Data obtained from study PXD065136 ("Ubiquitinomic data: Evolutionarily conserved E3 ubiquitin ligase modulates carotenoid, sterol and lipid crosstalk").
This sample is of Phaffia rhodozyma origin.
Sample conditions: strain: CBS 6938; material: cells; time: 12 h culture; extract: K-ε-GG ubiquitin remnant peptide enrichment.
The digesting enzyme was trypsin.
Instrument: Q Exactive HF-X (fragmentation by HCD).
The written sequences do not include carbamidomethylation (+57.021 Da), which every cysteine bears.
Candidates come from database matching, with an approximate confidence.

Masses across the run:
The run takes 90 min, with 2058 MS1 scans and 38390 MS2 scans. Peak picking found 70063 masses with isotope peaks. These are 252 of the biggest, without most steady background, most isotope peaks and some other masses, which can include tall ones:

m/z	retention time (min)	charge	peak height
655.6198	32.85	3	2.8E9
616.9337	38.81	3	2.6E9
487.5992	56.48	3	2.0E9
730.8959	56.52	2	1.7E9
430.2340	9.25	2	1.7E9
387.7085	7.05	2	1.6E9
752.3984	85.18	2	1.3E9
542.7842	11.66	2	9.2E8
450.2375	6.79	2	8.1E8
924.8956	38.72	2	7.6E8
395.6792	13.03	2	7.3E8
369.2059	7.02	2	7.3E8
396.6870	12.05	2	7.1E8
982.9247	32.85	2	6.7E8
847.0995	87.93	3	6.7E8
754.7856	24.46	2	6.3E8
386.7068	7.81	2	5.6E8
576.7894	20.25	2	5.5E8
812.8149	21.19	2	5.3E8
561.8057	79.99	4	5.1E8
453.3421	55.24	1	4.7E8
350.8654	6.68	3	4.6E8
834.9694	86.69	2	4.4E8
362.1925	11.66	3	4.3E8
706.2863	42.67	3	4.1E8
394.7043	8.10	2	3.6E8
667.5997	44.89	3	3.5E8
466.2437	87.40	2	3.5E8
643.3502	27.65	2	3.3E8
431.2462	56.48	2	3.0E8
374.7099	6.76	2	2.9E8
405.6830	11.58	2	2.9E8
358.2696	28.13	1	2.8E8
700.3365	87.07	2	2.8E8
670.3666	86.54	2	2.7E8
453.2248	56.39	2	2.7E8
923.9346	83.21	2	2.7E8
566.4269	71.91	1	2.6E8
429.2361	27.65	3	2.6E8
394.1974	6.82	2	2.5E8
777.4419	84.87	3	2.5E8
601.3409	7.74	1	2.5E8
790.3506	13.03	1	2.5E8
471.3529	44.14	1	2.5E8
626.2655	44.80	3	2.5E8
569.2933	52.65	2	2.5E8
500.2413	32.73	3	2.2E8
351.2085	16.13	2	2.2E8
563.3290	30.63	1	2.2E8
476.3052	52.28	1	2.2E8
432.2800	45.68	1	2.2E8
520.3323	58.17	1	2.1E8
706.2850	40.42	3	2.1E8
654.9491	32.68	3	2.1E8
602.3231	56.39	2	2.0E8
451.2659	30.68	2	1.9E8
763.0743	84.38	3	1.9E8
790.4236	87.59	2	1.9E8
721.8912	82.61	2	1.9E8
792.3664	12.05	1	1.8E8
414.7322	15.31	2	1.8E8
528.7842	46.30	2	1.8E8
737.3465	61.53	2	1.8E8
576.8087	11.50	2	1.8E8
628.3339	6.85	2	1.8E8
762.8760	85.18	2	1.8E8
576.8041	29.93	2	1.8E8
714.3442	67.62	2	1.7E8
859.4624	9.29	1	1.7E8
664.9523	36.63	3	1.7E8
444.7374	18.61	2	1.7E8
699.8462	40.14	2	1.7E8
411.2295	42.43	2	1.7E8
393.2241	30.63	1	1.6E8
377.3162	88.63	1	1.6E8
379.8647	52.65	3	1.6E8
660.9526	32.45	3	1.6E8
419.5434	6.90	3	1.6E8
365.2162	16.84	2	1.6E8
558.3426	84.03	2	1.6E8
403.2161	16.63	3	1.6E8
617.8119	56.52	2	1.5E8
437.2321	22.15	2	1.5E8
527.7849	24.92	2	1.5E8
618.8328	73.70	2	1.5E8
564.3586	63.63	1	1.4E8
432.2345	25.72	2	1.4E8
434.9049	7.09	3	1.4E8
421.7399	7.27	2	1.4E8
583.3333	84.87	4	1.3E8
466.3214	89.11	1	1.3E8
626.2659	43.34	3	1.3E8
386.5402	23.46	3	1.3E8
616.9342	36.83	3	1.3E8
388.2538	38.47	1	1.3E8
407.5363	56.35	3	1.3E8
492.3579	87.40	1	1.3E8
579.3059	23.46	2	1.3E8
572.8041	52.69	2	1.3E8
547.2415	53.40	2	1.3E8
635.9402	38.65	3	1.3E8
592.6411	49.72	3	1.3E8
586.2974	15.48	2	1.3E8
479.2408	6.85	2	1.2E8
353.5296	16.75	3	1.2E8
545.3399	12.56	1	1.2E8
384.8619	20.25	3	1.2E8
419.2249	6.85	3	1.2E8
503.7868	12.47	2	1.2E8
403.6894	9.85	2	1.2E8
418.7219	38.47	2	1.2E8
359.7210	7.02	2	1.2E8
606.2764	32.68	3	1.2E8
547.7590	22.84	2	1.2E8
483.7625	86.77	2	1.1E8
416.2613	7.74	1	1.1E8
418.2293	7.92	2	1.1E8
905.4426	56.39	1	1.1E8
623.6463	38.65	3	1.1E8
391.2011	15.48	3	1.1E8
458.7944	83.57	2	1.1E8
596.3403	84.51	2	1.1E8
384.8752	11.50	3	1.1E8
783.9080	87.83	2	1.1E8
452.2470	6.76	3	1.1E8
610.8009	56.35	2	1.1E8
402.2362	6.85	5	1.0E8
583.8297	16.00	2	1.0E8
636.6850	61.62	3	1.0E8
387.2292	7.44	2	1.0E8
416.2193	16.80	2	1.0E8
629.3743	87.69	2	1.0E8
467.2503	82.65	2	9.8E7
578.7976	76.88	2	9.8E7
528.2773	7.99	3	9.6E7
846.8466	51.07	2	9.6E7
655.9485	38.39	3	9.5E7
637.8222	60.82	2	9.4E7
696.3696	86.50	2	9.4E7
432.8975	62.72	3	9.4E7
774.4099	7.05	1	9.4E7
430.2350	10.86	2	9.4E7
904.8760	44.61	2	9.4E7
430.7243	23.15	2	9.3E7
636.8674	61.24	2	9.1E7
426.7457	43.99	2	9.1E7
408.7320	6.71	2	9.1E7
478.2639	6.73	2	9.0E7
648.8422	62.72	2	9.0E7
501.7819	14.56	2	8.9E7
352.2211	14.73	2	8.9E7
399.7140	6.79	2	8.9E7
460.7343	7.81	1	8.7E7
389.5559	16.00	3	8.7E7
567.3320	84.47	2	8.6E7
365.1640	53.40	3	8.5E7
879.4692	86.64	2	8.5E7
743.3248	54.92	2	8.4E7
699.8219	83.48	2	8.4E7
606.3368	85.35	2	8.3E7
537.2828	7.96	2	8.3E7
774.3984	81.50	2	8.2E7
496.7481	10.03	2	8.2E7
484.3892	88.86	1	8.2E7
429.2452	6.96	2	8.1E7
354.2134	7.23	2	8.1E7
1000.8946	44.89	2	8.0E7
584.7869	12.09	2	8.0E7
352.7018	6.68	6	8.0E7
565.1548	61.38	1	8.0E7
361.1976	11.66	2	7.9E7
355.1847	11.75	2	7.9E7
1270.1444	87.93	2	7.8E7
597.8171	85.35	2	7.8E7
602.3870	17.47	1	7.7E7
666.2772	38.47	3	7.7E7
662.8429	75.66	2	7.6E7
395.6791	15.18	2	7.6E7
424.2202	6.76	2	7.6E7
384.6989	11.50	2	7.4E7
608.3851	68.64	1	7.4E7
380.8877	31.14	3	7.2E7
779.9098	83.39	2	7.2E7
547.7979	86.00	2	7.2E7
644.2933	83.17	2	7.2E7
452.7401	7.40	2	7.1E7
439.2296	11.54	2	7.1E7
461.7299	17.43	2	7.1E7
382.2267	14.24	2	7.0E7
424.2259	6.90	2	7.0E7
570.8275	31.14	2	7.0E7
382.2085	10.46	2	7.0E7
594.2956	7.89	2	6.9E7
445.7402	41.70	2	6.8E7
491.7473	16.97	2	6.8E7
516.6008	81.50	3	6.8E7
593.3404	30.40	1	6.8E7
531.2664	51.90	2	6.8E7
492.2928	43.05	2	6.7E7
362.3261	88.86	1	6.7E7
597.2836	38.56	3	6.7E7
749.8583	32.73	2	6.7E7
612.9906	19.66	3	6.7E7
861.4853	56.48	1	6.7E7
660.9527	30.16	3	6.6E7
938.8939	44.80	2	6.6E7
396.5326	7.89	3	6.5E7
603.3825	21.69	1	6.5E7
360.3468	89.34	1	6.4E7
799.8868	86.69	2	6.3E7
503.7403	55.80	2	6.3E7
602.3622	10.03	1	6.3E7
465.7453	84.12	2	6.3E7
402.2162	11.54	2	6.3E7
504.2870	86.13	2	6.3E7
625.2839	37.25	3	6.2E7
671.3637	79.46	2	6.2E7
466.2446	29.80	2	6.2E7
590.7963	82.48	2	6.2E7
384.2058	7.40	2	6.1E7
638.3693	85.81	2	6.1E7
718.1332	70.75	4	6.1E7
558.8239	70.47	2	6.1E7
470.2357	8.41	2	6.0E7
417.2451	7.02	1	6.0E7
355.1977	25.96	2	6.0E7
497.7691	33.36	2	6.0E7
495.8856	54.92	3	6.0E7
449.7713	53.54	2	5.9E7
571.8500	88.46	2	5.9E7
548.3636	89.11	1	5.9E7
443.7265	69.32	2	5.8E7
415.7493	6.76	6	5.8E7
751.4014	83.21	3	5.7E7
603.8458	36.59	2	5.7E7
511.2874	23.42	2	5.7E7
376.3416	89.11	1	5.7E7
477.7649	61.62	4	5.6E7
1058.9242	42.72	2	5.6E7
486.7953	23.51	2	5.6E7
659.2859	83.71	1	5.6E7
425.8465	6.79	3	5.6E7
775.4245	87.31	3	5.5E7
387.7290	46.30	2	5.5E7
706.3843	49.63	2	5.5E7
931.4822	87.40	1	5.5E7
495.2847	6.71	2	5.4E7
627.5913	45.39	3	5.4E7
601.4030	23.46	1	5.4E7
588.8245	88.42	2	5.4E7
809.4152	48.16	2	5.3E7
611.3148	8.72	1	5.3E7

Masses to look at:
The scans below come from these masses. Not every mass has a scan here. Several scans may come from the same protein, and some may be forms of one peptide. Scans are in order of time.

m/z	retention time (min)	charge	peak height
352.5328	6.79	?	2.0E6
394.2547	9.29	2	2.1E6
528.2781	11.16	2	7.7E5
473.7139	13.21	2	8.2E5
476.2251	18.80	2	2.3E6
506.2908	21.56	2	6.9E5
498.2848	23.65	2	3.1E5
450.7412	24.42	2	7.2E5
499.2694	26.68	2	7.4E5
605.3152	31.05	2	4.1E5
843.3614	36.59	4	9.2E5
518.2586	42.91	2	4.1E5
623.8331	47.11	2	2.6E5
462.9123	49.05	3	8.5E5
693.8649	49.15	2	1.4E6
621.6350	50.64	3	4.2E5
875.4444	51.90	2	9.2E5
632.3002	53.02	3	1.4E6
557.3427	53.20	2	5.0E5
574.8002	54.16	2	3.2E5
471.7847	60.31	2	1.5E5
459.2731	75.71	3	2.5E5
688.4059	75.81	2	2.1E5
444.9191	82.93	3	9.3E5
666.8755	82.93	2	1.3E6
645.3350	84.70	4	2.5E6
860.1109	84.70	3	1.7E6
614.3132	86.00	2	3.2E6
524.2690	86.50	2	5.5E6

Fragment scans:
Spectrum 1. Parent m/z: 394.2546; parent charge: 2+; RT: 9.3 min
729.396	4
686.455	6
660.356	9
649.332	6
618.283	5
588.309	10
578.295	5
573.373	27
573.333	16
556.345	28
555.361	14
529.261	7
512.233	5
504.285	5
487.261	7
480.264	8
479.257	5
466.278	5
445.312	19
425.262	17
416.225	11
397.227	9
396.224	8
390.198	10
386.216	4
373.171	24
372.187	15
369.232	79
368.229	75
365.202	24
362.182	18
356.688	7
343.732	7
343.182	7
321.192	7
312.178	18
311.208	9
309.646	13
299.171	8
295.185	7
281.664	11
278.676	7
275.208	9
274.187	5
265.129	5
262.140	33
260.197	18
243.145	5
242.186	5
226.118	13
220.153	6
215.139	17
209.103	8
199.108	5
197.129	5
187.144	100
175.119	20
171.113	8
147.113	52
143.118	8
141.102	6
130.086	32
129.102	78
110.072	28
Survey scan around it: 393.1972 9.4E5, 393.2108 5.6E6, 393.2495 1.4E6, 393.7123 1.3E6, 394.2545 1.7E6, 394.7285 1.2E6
Best hit: TLQGIKK 90%
From: RNA helicase (A0A0F7SVN7, Phaffia rhodozyma)
Peak identities:
y1-H2O	129.102
y1-NH3	130.086
y1	147.113
a2	187.144
b2-H2O	197.129
b2	215.139
y2	275.208
y5-NH3++	278.676
LQG internal	299.171
y6++	343.732
y4	445.312
y5-NH3	556.345
y5	573.373
y6	686.455

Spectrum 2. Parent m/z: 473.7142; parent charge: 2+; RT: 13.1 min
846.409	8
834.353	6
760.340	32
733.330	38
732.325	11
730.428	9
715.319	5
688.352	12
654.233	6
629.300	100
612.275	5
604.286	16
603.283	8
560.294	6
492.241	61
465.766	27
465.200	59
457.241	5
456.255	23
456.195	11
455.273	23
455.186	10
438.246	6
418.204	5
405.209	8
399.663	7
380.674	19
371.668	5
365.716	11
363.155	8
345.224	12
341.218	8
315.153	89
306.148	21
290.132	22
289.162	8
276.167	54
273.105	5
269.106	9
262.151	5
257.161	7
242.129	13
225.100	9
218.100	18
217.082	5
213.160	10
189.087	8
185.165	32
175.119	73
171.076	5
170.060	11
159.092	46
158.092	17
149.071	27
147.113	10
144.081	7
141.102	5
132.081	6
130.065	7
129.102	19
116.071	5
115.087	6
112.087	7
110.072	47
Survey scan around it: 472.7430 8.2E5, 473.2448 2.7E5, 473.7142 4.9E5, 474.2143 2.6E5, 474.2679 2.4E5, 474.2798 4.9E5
Best hit: WMHSETR 98%
From: RNA helicase (A0A0F7SVN7, Phaffia rhodozyma)
Peak identities:
Imm-H	110.072
Imm-R-NH3	112.087
y1-NH3	158.092
Imm-W	159.092
y1	175.119
SE-CO internal	189.087
SE internal	217.082
HS internal	225.100
MH internal	269.106
y2	276.167
a2	290.132
y5-H2O++	306.148
y5++	315.153
y6-H2O++	371.668
y6++	380.674
y3	405.209
b3	455.186
prec-NH3++	465.200
y4	492.241
y5-NH3	612.275
y5	629.300
y6	760.340
Likely interfering peptide: VLENAEGGR, charge 2, m/z 472.74; its peaks: b2 213.160, y3 289.162, y4 418.204, y6 603.283, y7 732.325

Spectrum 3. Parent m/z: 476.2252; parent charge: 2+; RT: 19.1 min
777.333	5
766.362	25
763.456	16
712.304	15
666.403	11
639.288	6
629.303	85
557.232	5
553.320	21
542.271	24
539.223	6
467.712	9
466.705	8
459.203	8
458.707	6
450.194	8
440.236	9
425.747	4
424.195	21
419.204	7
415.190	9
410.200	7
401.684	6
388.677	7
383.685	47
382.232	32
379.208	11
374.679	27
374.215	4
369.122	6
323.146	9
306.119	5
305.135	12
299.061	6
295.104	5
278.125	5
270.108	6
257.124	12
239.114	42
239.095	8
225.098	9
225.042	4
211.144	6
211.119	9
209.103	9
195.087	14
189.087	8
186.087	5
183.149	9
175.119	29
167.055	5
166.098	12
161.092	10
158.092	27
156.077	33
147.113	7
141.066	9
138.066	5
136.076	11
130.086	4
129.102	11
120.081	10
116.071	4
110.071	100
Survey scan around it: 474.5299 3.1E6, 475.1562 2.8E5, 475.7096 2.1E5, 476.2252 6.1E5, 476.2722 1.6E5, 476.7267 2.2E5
Best hit: NAHSYGFR 99%
From: Glutathione reductase (A0A0F7SQZ4, Phaffia rhodozyma)
Peak identities:
Imm-H	110.071
Imm-F	120.081
Imm-Y	136.076
a2	158.092
y1	175.119
b2	186.087
AH internal	209.103
HS internal	225.098
b3-H2O	305.135
b3-NH3	306.119
b3	323.146
y6-H2O++	374.679
y3	379.208
y6++	383.685
y7-H2O++	410.200
y7++	419.204
prec-NH3++	467.712
y4	542.271
y5	629.303
y6	766.362
b7	777.333

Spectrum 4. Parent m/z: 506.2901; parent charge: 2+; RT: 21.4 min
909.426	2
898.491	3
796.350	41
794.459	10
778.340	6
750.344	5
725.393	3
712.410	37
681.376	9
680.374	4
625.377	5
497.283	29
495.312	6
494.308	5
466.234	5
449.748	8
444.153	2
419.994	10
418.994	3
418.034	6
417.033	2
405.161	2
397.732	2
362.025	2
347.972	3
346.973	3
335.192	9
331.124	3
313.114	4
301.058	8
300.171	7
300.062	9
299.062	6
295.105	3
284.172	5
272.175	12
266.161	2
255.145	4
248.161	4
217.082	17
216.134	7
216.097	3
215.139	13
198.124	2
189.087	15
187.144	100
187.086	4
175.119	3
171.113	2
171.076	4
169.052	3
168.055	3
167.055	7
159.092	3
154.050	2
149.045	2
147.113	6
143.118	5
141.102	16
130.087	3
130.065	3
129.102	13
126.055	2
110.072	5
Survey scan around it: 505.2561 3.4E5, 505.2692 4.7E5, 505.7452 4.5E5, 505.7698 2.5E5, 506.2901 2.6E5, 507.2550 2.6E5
Best hit: LWSKPQPR 99%
From: RNA helicase (A0A0F7SVN7, Phaffia rhodozyma)
Peak identities:
Imm-W	159.092
y1	175.119
y2-NH3	255.145
y2	272.175
b2	300.171
y7++	449.748
y4	497.283
y5	625.377
y6	712.410
y7	898.491

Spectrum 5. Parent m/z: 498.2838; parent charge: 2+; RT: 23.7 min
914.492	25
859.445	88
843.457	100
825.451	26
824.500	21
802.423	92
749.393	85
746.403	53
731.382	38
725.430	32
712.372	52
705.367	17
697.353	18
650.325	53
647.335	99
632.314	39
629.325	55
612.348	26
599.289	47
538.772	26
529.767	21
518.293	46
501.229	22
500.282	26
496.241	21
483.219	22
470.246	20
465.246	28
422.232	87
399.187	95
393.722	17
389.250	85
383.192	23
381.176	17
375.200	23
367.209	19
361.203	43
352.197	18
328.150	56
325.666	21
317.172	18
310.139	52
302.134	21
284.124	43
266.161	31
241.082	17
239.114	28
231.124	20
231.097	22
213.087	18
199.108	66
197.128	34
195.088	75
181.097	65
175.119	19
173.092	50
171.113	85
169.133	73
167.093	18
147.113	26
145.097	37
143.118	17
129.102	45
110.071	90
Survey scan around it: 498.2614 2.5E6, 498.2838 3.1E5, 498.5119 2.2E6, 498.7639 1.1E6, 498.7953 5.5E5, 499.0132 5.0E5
Best hit: VAIIEASHR 90%
From: Glutathione reductase (A0A0F7SQZ4, Phaffia rhodozyma)
Peak identities:
Imm-H	110.071
a2	143.118
b2	171.113
y1	175.119
y4	470.246
y5	599.289
y6	712.372
y7	825.451

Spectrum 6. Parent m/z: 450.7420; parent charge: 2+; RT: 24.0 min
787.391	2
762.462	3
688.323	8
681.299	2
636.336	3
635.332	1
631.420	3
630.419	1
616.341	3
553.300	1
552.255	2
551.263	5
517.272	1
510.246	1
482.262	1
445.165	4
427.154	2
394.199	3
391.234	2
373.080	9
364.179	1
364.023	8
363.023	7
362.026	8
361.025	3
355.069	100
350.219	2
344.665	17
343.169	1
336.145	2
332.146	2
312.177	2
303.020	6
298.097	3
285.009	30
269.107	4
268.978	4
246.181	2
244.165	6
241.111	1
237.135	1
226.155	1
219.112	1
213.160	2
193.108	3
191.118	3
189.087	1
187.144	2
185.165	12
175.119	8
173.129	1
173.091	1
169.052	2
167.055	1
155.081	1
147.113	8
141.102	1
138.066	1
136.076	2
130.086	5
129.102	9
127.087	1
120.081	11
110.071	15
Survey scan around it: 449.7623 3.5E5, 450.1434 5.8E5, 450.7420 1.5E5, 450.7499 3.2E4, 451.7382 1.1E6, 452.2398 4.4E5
Best hit: LVHCFPK 99%
From: RNA helicase (A0A0F7SVN7, Phaffia rhodozyma)
Peak identities:
Imm-H	110.071
Imm-F	120.081
y1-H2O	129.102
y1-NH3	130.086
y1	147.113
a2	185.165
b2	213.160
y2-H2O	226.155
y2	244.165
y5++	344.665
b3	350.219
y3	391.234
y6++	394.199
HCF internal	445.165
b4	510.246
y4	551.263
y5	688.323
y6	787.391

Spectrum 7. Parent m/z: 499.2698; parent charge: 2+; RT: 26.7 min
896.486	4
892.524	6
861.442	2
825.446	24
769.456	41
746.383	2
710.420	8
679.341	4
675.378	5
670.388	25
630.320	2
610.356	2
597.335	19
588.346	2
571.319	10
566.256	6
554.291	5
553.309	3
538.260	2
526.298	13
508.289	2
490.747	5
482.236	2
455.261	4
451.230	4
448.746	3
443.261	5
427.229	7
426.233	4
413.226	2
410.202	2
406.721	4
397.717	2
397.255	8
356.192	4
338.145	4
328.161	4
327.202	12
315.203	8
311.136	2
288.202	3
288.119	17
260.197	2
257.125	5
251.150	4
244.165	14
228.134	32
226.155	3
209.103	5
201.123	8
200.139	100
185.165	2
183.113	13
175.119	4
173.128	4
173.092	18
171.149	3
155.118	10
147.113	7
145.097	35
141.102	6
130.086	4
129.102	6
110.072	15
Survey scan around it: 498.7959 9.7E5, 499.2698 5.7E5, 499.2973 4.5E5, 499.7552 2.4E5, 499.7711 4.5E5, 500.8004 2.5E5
Best hit: TADIAEHLK 99%
From: Glutathione reductase (A0A0F7SQZ4, Phaffia rhodozyma)
Peak identities:
Imm-H	110.072
y1-H2O	129.102
y1-NH3	130.086
a2	145.097
y1	147.113
b2	173.092
y2	260.197
b3	288.119
AEH internal	338.145
y3	397.255
y7++	413.226
y8++	448.746
IAEH internal	451.230
y4-H2O	508.289
y4	526.298
y5	597.335
y6	710.420
y7	825.446
y8	896.486

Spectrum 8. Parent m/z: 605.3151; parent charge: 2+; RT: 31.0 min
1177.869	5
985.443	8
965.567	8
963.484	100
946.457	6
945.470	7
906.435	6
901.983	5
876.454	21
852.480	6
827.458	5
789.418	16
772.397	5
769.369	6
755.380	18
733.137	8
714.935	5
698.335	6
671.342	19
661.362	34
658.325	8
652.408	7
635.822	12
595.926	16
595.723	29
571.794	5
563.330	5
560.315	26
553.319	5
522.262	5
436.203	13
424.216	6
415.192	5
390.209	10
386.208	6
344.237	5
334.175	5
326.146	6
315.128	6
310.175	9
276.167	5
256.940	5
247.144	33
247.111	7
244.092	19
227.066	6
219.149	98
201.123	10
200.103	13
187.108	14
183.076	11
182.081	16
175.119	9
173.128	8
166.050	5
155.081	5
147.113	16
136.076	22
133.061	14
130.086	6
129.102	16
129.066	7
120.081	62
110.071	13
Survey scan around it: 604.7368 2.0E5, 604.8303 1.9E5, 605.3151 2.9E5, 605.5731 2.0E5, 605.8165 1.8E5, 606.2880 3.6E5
Best hit: FVSSQTGINTR 99%
From: RNA helicase (A0A0F7SVN7, Phaffia rhodozyma)
Peak identities:
Imm-F	120.081
y1	175.119
VS internal	187.108
a2	219.149
b2	247.144
y2	276.167
b3	334.175
y7-H2O++	386.208
y3	390.209
y5	560.315
y6	661.362
y7-NH3	772.397
y7	789.418
y8	876.454
y9-H2O	945.470
y9-NH3	946.457
y9	963.484

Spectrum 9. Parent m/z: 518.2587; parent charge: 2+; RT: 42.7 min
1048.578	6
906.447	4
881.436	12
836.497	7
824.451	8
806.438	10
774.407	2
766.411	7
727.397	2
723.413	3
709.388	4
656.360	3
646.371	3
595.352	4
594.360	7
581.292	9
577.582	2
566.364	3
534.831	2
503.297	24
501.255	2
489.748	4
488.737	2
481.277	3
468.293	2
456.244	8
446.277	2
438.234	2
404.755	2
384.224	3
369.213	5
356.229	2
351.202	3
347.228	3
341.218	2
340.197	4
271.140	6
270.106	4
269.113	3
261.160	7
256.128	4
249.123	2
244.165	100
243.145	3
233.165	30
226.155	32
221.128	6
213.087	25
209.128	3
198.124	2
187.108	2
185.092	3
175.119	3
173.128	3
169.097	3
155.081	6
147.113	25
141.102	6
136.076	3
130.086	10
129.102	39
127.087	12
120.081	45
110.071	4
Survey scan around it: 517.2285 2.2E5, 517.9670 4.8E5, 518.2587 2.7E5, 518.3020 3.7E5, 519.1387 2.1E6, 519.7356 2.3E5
Best hit: GPDGNTFSLK 99%
From: Glutathione reductase (A0A0F7SQZ4, Phaffia rhodozyma)
Peak identities:
Imm-F	120.081
a2	127.087
y1-H2O	129.102
y1-NH3	130.086
y1	147.113
b2	155.081
b3	270.106
y3	347.228
y9++	489.748
y6	709.388
y7	766.411
y8	881.436

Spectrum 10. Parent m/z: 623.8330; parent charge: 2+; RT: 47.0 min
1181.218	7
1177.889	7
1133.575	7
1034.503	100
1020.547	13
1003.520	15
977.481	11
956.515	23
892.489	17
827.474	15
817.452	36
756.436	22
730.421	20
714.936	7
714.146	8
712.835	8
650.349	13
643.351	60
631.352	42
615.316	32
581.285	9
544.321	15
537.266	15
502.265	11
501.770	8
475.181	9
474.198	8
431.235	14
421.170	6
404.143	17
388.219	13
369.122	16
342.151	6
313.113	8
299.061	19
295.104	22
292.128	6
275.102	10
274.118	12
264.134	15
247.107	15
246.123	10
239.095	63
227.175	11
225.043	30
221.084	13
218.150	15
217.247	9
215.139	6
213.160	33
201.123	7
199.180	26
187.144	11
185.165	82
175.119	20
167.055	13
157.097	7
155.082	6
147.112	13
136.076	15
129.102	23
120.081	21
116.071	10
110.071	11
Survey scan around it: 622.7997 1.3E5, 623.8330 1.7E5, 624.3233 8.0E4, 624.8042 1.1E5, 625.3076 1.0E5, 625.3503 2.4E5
Best hit: IVGCSVSLANAR 99%
From: RNA helicase (A0A0F7SVN7, Phaffia rhodozyma)
Peak identities:
y1	175.119
a2	185.165
b2	213.160
y4	431.235
y5	544.321
prec-NH3++	615.316
y6	631.352
y7	730.421
y8	817.452
y9	977.481
y10	1034.503
y11	1133.575

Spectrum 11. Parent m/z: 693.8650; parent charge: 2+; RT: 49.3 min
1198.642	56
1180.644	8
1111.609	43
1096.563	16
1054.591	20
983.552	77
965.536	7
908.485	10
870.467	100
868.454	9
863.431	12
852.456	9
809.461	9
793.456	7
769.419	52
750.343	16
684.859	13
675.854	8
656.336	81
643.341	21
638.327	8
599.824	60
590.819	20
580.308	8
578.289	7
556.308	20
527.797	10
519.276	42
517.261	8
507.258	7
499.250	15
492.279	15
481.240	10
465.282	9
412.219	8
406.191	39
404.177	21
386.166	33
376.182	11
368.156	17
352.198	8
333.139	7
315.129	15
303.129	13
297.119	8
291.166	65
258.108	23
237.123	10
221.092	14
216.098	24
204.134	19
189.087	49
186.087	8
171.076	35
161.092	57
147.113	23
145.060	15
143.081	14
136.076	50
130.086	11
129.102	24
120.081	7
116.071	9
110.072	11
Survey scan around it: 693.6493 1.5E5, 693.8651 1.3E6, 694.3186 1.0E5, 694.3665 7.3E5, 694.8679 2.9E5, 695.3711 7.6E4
Best hit: TSSGALTLHLDSGK 99%
From: Glutathione reductase (A0A0F7SQZ4, Phaffia rhodozyma)
Peak identities:
Imm-H	110.072
y1-H2O	129.102
y1-NH3	130.086
SG internal	145.060
y1	147.113
a2	161.092
b2-H2O	171.076
b2	189.087
y2	204.134
SGA internal	216.098
b3-H2O	258.108
y3	291.166
SSGA internal	303.129
b4-H2O	315.129
b4	333.139
TLH internal	352.198
a5	376.182
b5-H2O	386.166
b5	404.177
y4	406.191
LTLH internal	465.282
y9++	492.279
b6-H2O	499.250
b6	517.261
y5	519.276
y10++	527.797
y11++	556.308
y12-H2O++	590.819
y12++	599.824
y6-H2O	638.327
y13++	643.341
y6	656.336
prec-H2O++	684.859
y7	769.419
y8-H2O	852.456
b9	868.454
y8	870.467
y9-H2O	965.536
y9	983.552
y10	1054.591
b11	1096.563
y11	1111.609
y12	1198.642

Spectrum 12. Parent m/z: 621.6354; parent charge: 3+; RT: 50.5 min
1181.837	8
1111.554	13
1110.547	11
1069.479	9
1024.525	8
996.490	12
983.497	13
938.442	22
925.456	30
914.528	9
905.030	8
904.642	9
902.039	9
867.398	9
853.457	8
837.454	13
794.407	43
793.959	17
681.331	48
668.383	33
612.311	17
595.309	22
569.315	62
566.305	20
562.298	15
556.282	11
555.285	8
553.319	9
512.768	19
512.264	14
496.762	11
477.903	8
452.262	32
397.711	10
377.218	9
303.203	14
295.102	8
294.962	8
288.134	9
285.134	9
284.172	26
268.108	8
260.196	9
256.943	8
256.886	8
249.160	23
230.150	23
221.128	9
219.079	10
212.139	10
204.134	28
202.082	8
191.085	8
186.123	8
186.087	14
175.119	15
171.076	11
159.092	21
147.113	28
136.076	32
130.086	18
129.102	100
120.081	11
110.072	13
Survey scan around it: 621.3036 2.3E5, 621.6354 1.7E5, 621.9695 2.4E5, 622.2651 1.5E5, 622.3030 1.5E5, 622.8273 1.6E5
Best hit: TKFTGMSNAMLDNPAHK 99%
From: Glutathione reductase (A0A0F7SQZ4, Phaffia rhodozyma)
Peak identities:
Imm-H	110.072
Imm-F	120.081
y1-H2O	129.102
y1-NH3	130.086
y1	147.113
b2-H2O	212.139
b2	230.150
y2	284.172
b3	377.218
y7++	397.711
y4	452.262
y5	566.305
y6	681.331
y7	794.407
b8	867.398
y8	925.456
b9	938.442
y9	996.490
b10	1069.479

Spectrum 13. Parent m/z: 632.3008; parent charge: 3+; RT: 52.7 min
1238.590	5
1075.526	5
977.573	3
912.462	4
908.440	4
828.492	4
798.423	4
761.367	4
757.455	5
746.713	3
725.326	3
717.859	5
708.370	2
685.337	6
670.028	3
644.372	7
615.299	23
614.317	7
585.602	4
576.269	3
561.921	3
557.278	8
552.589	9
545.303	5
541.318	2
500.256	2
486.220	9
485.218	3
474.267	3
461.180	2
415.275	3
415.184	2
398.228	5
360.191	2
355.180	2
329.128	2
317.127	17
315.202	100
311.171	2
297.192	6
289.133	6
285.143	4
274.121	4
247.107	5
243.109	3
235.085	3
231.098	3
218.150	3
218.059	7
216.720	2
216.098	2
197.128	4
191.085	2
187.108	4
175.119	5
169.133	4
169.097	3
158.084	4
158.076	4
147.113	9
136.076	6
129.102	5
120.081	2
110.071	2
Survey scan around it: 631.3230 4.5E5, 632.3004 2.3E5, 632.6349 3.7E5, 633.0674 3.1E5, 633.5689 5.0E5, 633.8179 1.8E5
Best hit: MSQNPVYYNLQGTSHR 99%
From: RNA helicase (A0A0F7SVN7, Phaffia rhodozyma)
Peak identities:
Imm-H	110.071
Imm-Y	136.076
y1	175.119
a2	191.085
b3-H2O	329.128
b4	461.180
y4	500.256
y5	557.278
y6	685.337
y12++	717.859
y7	798.423
y8	912.462
y9	1075.526
y10	1238.590

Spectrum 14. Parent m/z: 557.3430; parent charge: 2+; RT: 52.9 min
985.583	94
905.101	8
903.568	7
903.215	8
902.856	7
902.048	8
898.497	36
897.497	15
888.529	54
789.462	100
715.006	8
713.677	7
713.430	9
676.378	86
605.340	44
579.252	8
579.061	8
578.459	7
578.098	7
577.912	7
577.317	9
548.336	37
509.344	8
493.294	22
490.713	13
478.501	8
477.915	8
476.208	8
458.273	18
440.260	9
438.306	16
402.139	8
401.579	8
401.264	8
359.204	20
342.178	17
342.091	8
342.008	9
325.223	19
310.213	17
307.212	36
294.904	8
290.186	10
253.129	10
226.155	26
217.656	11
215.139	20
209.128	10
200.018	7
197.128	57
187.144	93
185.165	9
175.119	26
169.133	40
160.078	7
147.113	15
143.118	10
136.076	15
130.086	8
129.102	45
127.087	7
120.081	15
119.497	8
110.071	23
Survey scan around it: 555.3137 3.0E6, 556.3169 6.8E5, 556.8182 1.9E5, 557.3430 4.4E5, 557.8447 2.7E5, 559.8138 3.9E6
Best hit: KPVIAFVPSR 99%
From: RNA helicase (A0A0F7SVN7, Phaffia rhodozyma)
Peak identities:
Imm-F	120.081
PV-CO internal	169.133
y1	175.119
PV internal	197.128
b2-NH3	209.128
b2	226.155
b3-H2O	307.212
PVI internal	310.213
b3	325.223
y3-NH3	342.178
y3	359.204
b4	438.306
y4-H2O	440.260
y4	458.273
y9++	493.294
b5	509.344
prec-H2O++	548.336
y5	605.340
y6	676.378
y7	789.462
y8	888.529
y9	985.583

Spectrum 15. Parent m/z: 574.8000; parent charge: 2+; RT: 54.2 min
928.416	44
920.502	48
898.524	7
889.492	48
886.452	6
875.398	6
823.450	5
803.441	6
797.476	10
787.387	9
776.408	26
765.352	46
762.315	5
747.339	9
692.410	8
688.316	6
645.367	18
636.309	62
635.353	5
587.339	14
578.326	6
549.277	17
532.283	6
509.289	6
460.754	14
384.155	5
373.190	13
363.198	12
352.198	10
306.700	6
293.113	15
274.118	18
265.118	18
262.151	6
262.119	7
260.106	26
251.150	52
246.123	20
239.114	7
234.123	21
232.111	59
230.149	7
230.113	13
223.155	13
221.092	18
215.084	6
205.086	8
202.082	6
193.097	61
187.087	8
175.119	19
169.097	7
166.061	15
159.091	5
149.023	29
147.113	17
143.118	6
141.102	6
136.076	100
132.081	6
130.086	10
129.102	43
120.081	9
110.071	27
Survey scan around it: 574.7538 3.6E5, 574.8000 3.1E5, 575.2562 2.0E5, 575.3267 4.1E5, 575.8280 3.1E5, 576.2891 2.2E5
Best hit: CVLMLQQTR 99%
From: RNA helicase (A0A0F7SVN7, Phaffia rhodozyma)
Peak identities:
y1	175.119
a2	232.111
b2	260.106
b3	373.190
y4	532.283
y5	645.367
y6	776.408
y7	889.492
Likely interfering peptide: GYYESWTSR, charge 2, m/z 574.76; its peaks: b2 221.092, y2 262.151, y3 363.198, b3 384.155, y4 549.277, y5 636.309, y6 765.352, y7 928.416

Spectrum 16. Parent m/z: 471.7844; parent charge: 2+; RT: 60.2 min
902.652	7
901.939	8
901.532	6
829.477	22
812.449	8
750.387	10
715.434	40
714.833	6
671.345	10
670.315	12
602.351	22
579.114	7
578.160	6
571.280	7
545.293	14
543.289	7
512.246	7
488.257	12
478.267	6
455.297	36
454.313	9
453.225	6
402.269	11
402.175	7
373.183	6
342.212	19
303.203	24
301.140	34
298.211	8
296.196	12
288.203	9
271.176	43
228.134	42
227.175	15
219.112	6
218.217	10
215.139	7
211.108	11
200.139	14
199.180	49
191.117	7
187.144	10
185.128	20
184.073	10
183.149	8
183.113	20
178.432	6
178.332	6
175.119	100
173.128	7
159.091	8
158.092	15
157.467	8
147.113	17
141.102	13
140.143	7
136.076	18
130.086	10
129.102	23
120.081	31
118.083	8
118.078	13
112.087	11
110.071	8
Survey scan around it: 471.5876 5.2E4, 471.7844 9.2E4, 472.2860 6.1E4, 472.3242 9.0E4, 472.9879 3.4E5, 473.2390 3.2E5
Best hit: LNLEAVGVK 95%
From: Glutathione reductase (A0A0F7SQZ4, Phaffia rhodozyma)
Peak identities:
y1-H2O	129.102
y1-NH3	130.086
y1	147.113
a2	200.139
b2-NH3	211.108
b2	228.134
y3	303.203
y4	402.269
y6	602.351
y7	715.434
y8-NH3	812.449
y8	829.477

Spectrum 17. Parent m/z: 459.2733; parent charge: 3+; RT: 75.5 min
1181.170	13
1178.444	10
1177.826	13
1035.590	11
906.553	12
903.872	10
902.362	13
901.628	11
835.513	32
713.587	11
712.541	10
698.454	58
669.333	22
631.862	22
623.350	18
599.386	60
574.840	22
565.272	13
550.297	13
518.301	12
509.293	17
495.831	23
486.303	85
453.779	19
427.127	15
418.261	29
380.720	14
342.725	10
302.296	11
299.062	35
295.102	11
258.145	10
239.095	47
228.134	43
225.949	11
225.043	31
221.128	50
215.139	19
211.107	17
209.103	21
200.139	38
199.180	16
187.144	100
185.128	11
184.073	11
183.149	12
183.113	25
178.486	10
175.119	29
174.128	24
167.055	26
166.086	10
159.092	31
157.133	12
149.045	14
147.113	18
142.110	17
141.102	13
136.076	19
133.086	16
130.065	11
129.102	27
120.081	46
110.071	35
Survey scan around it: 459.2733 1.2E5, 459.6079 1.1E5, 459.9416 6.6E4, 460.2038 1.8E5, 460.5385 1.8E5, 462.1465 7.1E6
Best hit: LNLEAHVLPLTR 99%
From: RNA helicase (A0A0F7SVN7, Phaffia rhodozyma)
Peak identities:
Imm-H	110.071
y1	175.119
a2	200.139
b2-NH3	211.107
b2	228.134
y7++	418.261
y8++	453.779
y4	486.303
y9-H2O++	509.293
y9++	518.301
y10++	574.840
y5	599.386
y11-NH3++	623.350
y11++	631.862
y6	698.454
y7	835.513
y8	906.553
y9	1035.590

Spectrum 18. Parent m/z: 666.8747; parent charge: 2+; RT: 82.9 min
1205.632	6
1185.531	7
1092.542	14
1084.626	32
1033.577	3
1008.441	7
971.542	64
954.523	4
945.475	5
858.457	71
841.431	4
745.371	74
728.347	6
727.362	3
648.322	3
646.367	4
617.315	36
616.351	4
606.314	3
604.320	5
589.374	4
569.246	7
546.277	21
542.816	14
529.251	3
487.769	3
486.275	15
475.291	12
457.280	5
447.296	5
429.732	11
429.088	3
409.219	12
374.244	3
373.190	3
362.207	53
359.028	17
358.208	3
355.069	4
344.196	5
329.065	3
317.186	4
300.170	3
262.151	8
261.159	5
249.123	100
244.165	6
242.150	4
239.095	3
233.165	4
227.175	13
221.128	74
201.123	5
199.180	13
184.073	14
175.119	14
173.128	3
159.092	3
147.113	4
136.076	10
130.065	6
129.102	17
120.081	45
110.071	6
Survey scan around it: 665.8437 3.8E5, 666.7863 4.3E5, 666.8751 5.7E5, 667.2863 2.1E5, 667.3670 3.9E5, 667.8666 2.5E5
Best hit: TFILLQAHFSR 99%
From: RNA helicase (A0A0F7SVN7, Phaffia rhodozyma)
Peak identities:
Imm-H	110.071
Imm-F	120.081
y1	175.119
IL-CO internal	199.180
a2	221.128
IL internal	227.175
FI-CO internal	233.165
LQ internal	242.150
b2	249.123
FI internal	261.159
y2	262.151
b3-H2O	344.196
b3	362.207
y6++	373.190
FIL internal	374.244
y3	409.219
y7++	429.732
a4	447.296
b4-H2O	457.280
b4	475.291
y8++	486.275
y4-NH3	529.251
y9++	542.816
y4	546.277
y10++	616.351
y5	617.315
y6-H2O	727.362
y6-NH3	728.347
y6	745.371
y7-NH3	841.431
y7	858.457
y8-NH3	954.523
y8	971.542
y9	1084.626

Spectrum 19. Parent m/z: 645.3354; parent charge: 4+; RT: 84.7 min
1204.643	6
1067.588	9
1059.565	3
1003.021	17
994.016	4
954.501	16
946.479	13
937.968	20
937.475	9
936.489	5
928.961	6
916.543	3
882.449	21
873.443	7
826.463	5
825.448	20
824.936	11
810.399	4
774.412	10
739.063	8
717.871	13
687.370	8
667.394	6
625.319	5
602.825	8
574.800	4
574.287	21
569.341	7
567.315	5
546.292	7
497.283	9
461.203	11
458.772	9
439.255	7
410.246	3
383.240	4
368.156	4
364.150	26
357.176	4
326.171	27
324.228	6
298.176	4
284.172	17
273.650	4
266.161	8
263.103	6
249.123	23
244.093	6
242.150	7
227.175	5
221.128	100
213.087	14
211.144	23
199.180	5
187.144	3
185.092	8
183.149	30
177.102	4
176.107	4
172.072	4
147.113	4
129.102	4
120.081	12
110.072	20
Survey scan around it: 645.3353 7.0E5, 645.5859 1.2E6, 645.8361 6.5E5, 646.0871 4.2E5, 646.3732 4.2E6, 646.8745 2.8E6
Best hit: TFDPIIQDTLTEHIEGTGINVHK 99%
From: Glutathione reductase (A0A0F7SQZ4, Phaffia rhodozyma)
Peak identities:
Imm-H	110.072
Imm-F	120.081
y1-H2O	129.102
y1	147.113
PI-CO internal	183.149
DP-CO internal	185.092
II-CO internal	199.180
PI internal	211.144
DP internal	213.087
a2	221.128
II internal	227.175
IQ internal	242.150
QD internal	244.093
b2	249.123
FD internal	263.103
y2-H2O	266.161
y2	284.172
PII internal	324.228
DPI internal	326.171
IQD internal	357.176
b3	364.150
TEH internal	368.156
y3	383.240
DPII internal	439.255
b4	461.203
y4	497.283
a5	546.292
PIIQD internal	567.315
b5	574.287
y11++	602.825
y6	667.394
b6	687.370
y13++	717.871
y20+++	739.063
y14++	774.412
y15++	824.936
y16-H2O++	873.443
y16++	882.449
y9-H2O	936.489
y9-NH3	937.475
y17-NH3++	937.968
y17++	946.479
y9	954.501
y18-H2O++	994.016
y18++	1003.021
y19++	1059.565
y10	1067.588
y11	1204.643

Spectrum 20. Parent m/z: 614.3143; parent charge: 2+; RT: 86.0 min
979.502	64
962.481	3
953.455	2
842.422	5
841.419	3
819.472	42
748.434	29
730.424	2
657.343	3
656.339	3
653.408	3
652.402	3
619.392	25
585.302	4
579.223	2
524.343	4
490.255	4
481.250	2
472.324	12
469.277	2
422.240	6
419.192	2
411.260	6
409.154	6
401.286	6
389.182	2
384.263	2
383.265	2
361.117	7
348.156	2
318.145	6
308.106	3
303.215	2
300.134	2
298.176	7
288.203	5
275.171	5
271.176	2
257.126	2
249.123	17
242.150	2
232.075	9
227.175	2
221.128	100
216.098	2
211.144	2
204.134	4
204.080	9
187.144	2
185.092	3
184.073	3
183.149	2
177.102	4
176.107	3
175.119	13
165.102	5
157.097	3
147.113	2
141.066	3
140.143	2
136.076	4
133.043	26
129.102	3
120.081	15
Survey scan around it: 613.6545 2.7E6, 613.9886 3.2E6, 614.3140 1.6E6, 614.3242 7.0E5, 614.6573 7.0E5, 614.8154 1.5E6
Best hit: TFCAEFALLR 99%
From: RNA helicase (A0A0F7SVN7, Phaffia rhodozyma)
Peak identities:
Imm-F	120.081
Imm-C(cam)	133.043
y1	175.119
CA-CO internal	204.080
a2	221.128
LL internal	227.175
CA internal	232.075
b2	249.123
y2-NH3	271.176
y2	288.203
FC internal	308.106
AEF internal	348.156
CAE internal	361.117
y3-NH3	384.263
y3	401.286
b3	409.154
AEFA internal	419.192
y4	472.324
y8-H2O++	481.250
y8++	490.255
y5	619.392
y6-H2O	730.424
y6	748.434
y7	819.472
y8-NH3	962.481
y8	979.502
Likely interfering peptide: SPIILQMSQGGAAYFAGK, charge 3, m/z 613.65; its peaks: y1 147.113, b2 185.092, y2 204.134, y3 275.171, b3 298.176, b4 411.260, y4 422.240, b5 524.343, y5 585.302, b6 652.402, y6 656.339, y9 841.419

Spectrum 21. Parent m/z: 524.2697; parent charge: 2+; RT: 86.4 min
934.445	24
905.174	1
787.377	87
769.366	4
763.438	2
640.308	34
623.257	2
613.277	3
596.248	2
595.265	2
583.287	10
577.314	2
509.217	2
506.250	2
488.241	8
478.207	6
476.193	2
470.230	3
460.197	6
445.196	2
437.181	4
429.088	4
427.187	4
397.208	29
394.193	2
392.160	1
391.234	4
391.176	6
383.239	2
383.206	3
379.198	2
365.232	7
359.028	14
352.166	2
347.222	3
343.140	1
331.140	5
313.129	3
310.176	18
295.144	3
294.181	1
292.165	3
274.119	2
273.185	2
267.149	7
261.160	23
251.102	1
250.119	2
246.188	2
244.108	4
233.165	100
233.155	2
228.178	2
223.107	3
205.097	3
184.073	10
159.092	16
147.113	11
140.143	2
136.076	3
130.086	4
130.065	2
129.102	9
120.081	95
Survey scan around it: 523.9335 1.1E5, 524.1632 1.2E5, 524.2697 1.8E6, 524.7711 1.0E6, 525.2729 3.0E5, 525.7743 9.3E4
Best hit: LFFGWSYK 99%
From: Glutathione reductase (A0A0F7SQZ4, Phaffia rhodozyma)
Peak identities:
Imm-F	120.081
y1-H2O	129.102
y1-NH3	130.086
Imm-Y	136.076
y1	147.113
Imm-W	159.092
FG internal	205.097
SY-CO internal	223.107
a2	233.165
GW internal	244.108
SY internal	251.102
b2	261.160
FF-CO internal	267.149
WS internal	274.119
y2-H2O	292.165
FF internal	295.144
y2	310.176
GWS-H2O internal	313.129
GWS internal	331.140
FFG internal	352.166
y3-H2O	379.198
FGW internal	391.176
y6++	394.193
y3	397.208
WSY internal	437.181
FGWS internal	478.207
y4	583.287
y5	640.308
y6-H2O	769.366
y6	787.377
y7	934.445

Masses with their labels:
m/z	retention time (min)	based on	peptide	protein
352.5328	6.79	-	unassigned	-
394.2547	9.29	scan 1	TLQGIKK	RNA helicase (A0A0F7SVN7)
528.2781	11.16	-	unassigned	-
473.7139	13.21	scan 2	WMHSETR	RNA helicase (A0A0F7SVN7)
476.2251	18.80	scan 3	NAHSYGFR	Glutathione reductase (A0A0F7SQZ4)
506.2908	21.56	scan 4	LWSKPQPR	RNA helicase (A0A0F7SVN7)
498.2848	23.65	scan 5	VAIIEASHR	Glutathione reductase (A0A0F7SQZ4)
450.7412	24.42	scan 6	LVHCFPK	RNA helicase (A0A0F7SVN7)
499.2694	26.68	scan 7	TADIAEHLK	Glutathione reductase (A0A0F7SQZ4)
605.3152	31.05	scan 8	FVSSQTGINTR	RNA helicase (A0A0F7SVN7)
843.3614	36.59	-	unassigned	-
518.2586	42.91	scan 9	GPDGNTFSLK	Glutathione reductase (A0A0F7SQZ4)
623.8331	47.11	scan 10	IVGCSVSLANAR	RNA helicase (A0A0F7SVN7)
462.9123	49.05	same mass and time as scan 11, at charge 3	TSSGALTLHLDSGK	Glutathione reductase (A0A0F7SQZ4)
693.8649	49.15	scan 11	TSSGALTLHLDSGK	Glutathione reductase (A0A0F7SQZ4)
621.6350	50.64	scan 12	TKFTGMSNAMLDNPAHK	Glutathione reductase (A0A0F7SQZ4)
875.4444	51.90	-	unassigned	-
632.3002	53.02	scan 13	MSQNPVYYNLQGTSHR	RNA helicase (A0A0F7SVN7)
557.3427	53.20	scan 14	KPVIAFVPSR	RNA helicase (A0A0F7SVN7)
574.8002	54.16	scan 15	CVLMLQQTR	RNA helicase (A0A0F7SVN7)
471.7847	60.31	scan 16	LNLEAVGVK	Glutathione reductase (A0A0F7SQZ4)
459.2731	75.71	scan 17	LNLEAHVLPLTR	RNA helicase (A0A0F7SVN7)
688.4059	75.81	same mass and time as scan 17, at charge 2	LNLEAHVLPLTR	RNA helicase (A0A0F7SVN7)
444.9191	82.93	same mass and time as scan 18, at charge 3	TFILLQAHFSR	RNA helicase (A0A0F7SVN7)
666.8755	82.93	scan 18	TFILLQAHFSR	RNA helicase (A0A0F7SVN7)
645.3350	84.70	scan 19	TFDPIIQDTLTEHIEGTGINVHK	Glutathione reductase (A0A0F7SQZ4)
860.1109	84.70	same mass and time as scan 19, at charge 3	TFDPIIQDTLTEHIEGTGINVHK	Glutathione reductase (A0A0F7SQZ4)
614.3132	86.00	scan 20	TFCAEFALLR	RNA helicase (A0A0F7SVN7)
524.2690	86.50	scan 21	LFFGWSYK	Glutathione reductase (A0A0F7SQZ4)

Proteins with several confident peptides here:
- Scans 1, 2, 4, 6, 8, 10, 13, 14, 15, 17, 18 and 20: 12 peptides of RNA helicase (A0A0F7SVN7, Phaffia rhodozyma). These scans cover residues 1214-1232, 1317-1323, 1398-1415, 1520-1542, 1601-1610, 1746-1754, 1808-1823, 1935-1945 and 2122-2128 of its 2191 residues.
- Scans 3, 5, 7, 9, 11, 12, 16, 19 and 21: 9 peptides of Glutathione reductase (A0A0F7SQZ4, Phaffia rhodozyma). These scans cover residues 333-340, 519-527, 546-562, 625-634, 708-730, 740-753, 773-781 and 878-894 of its 958 residues.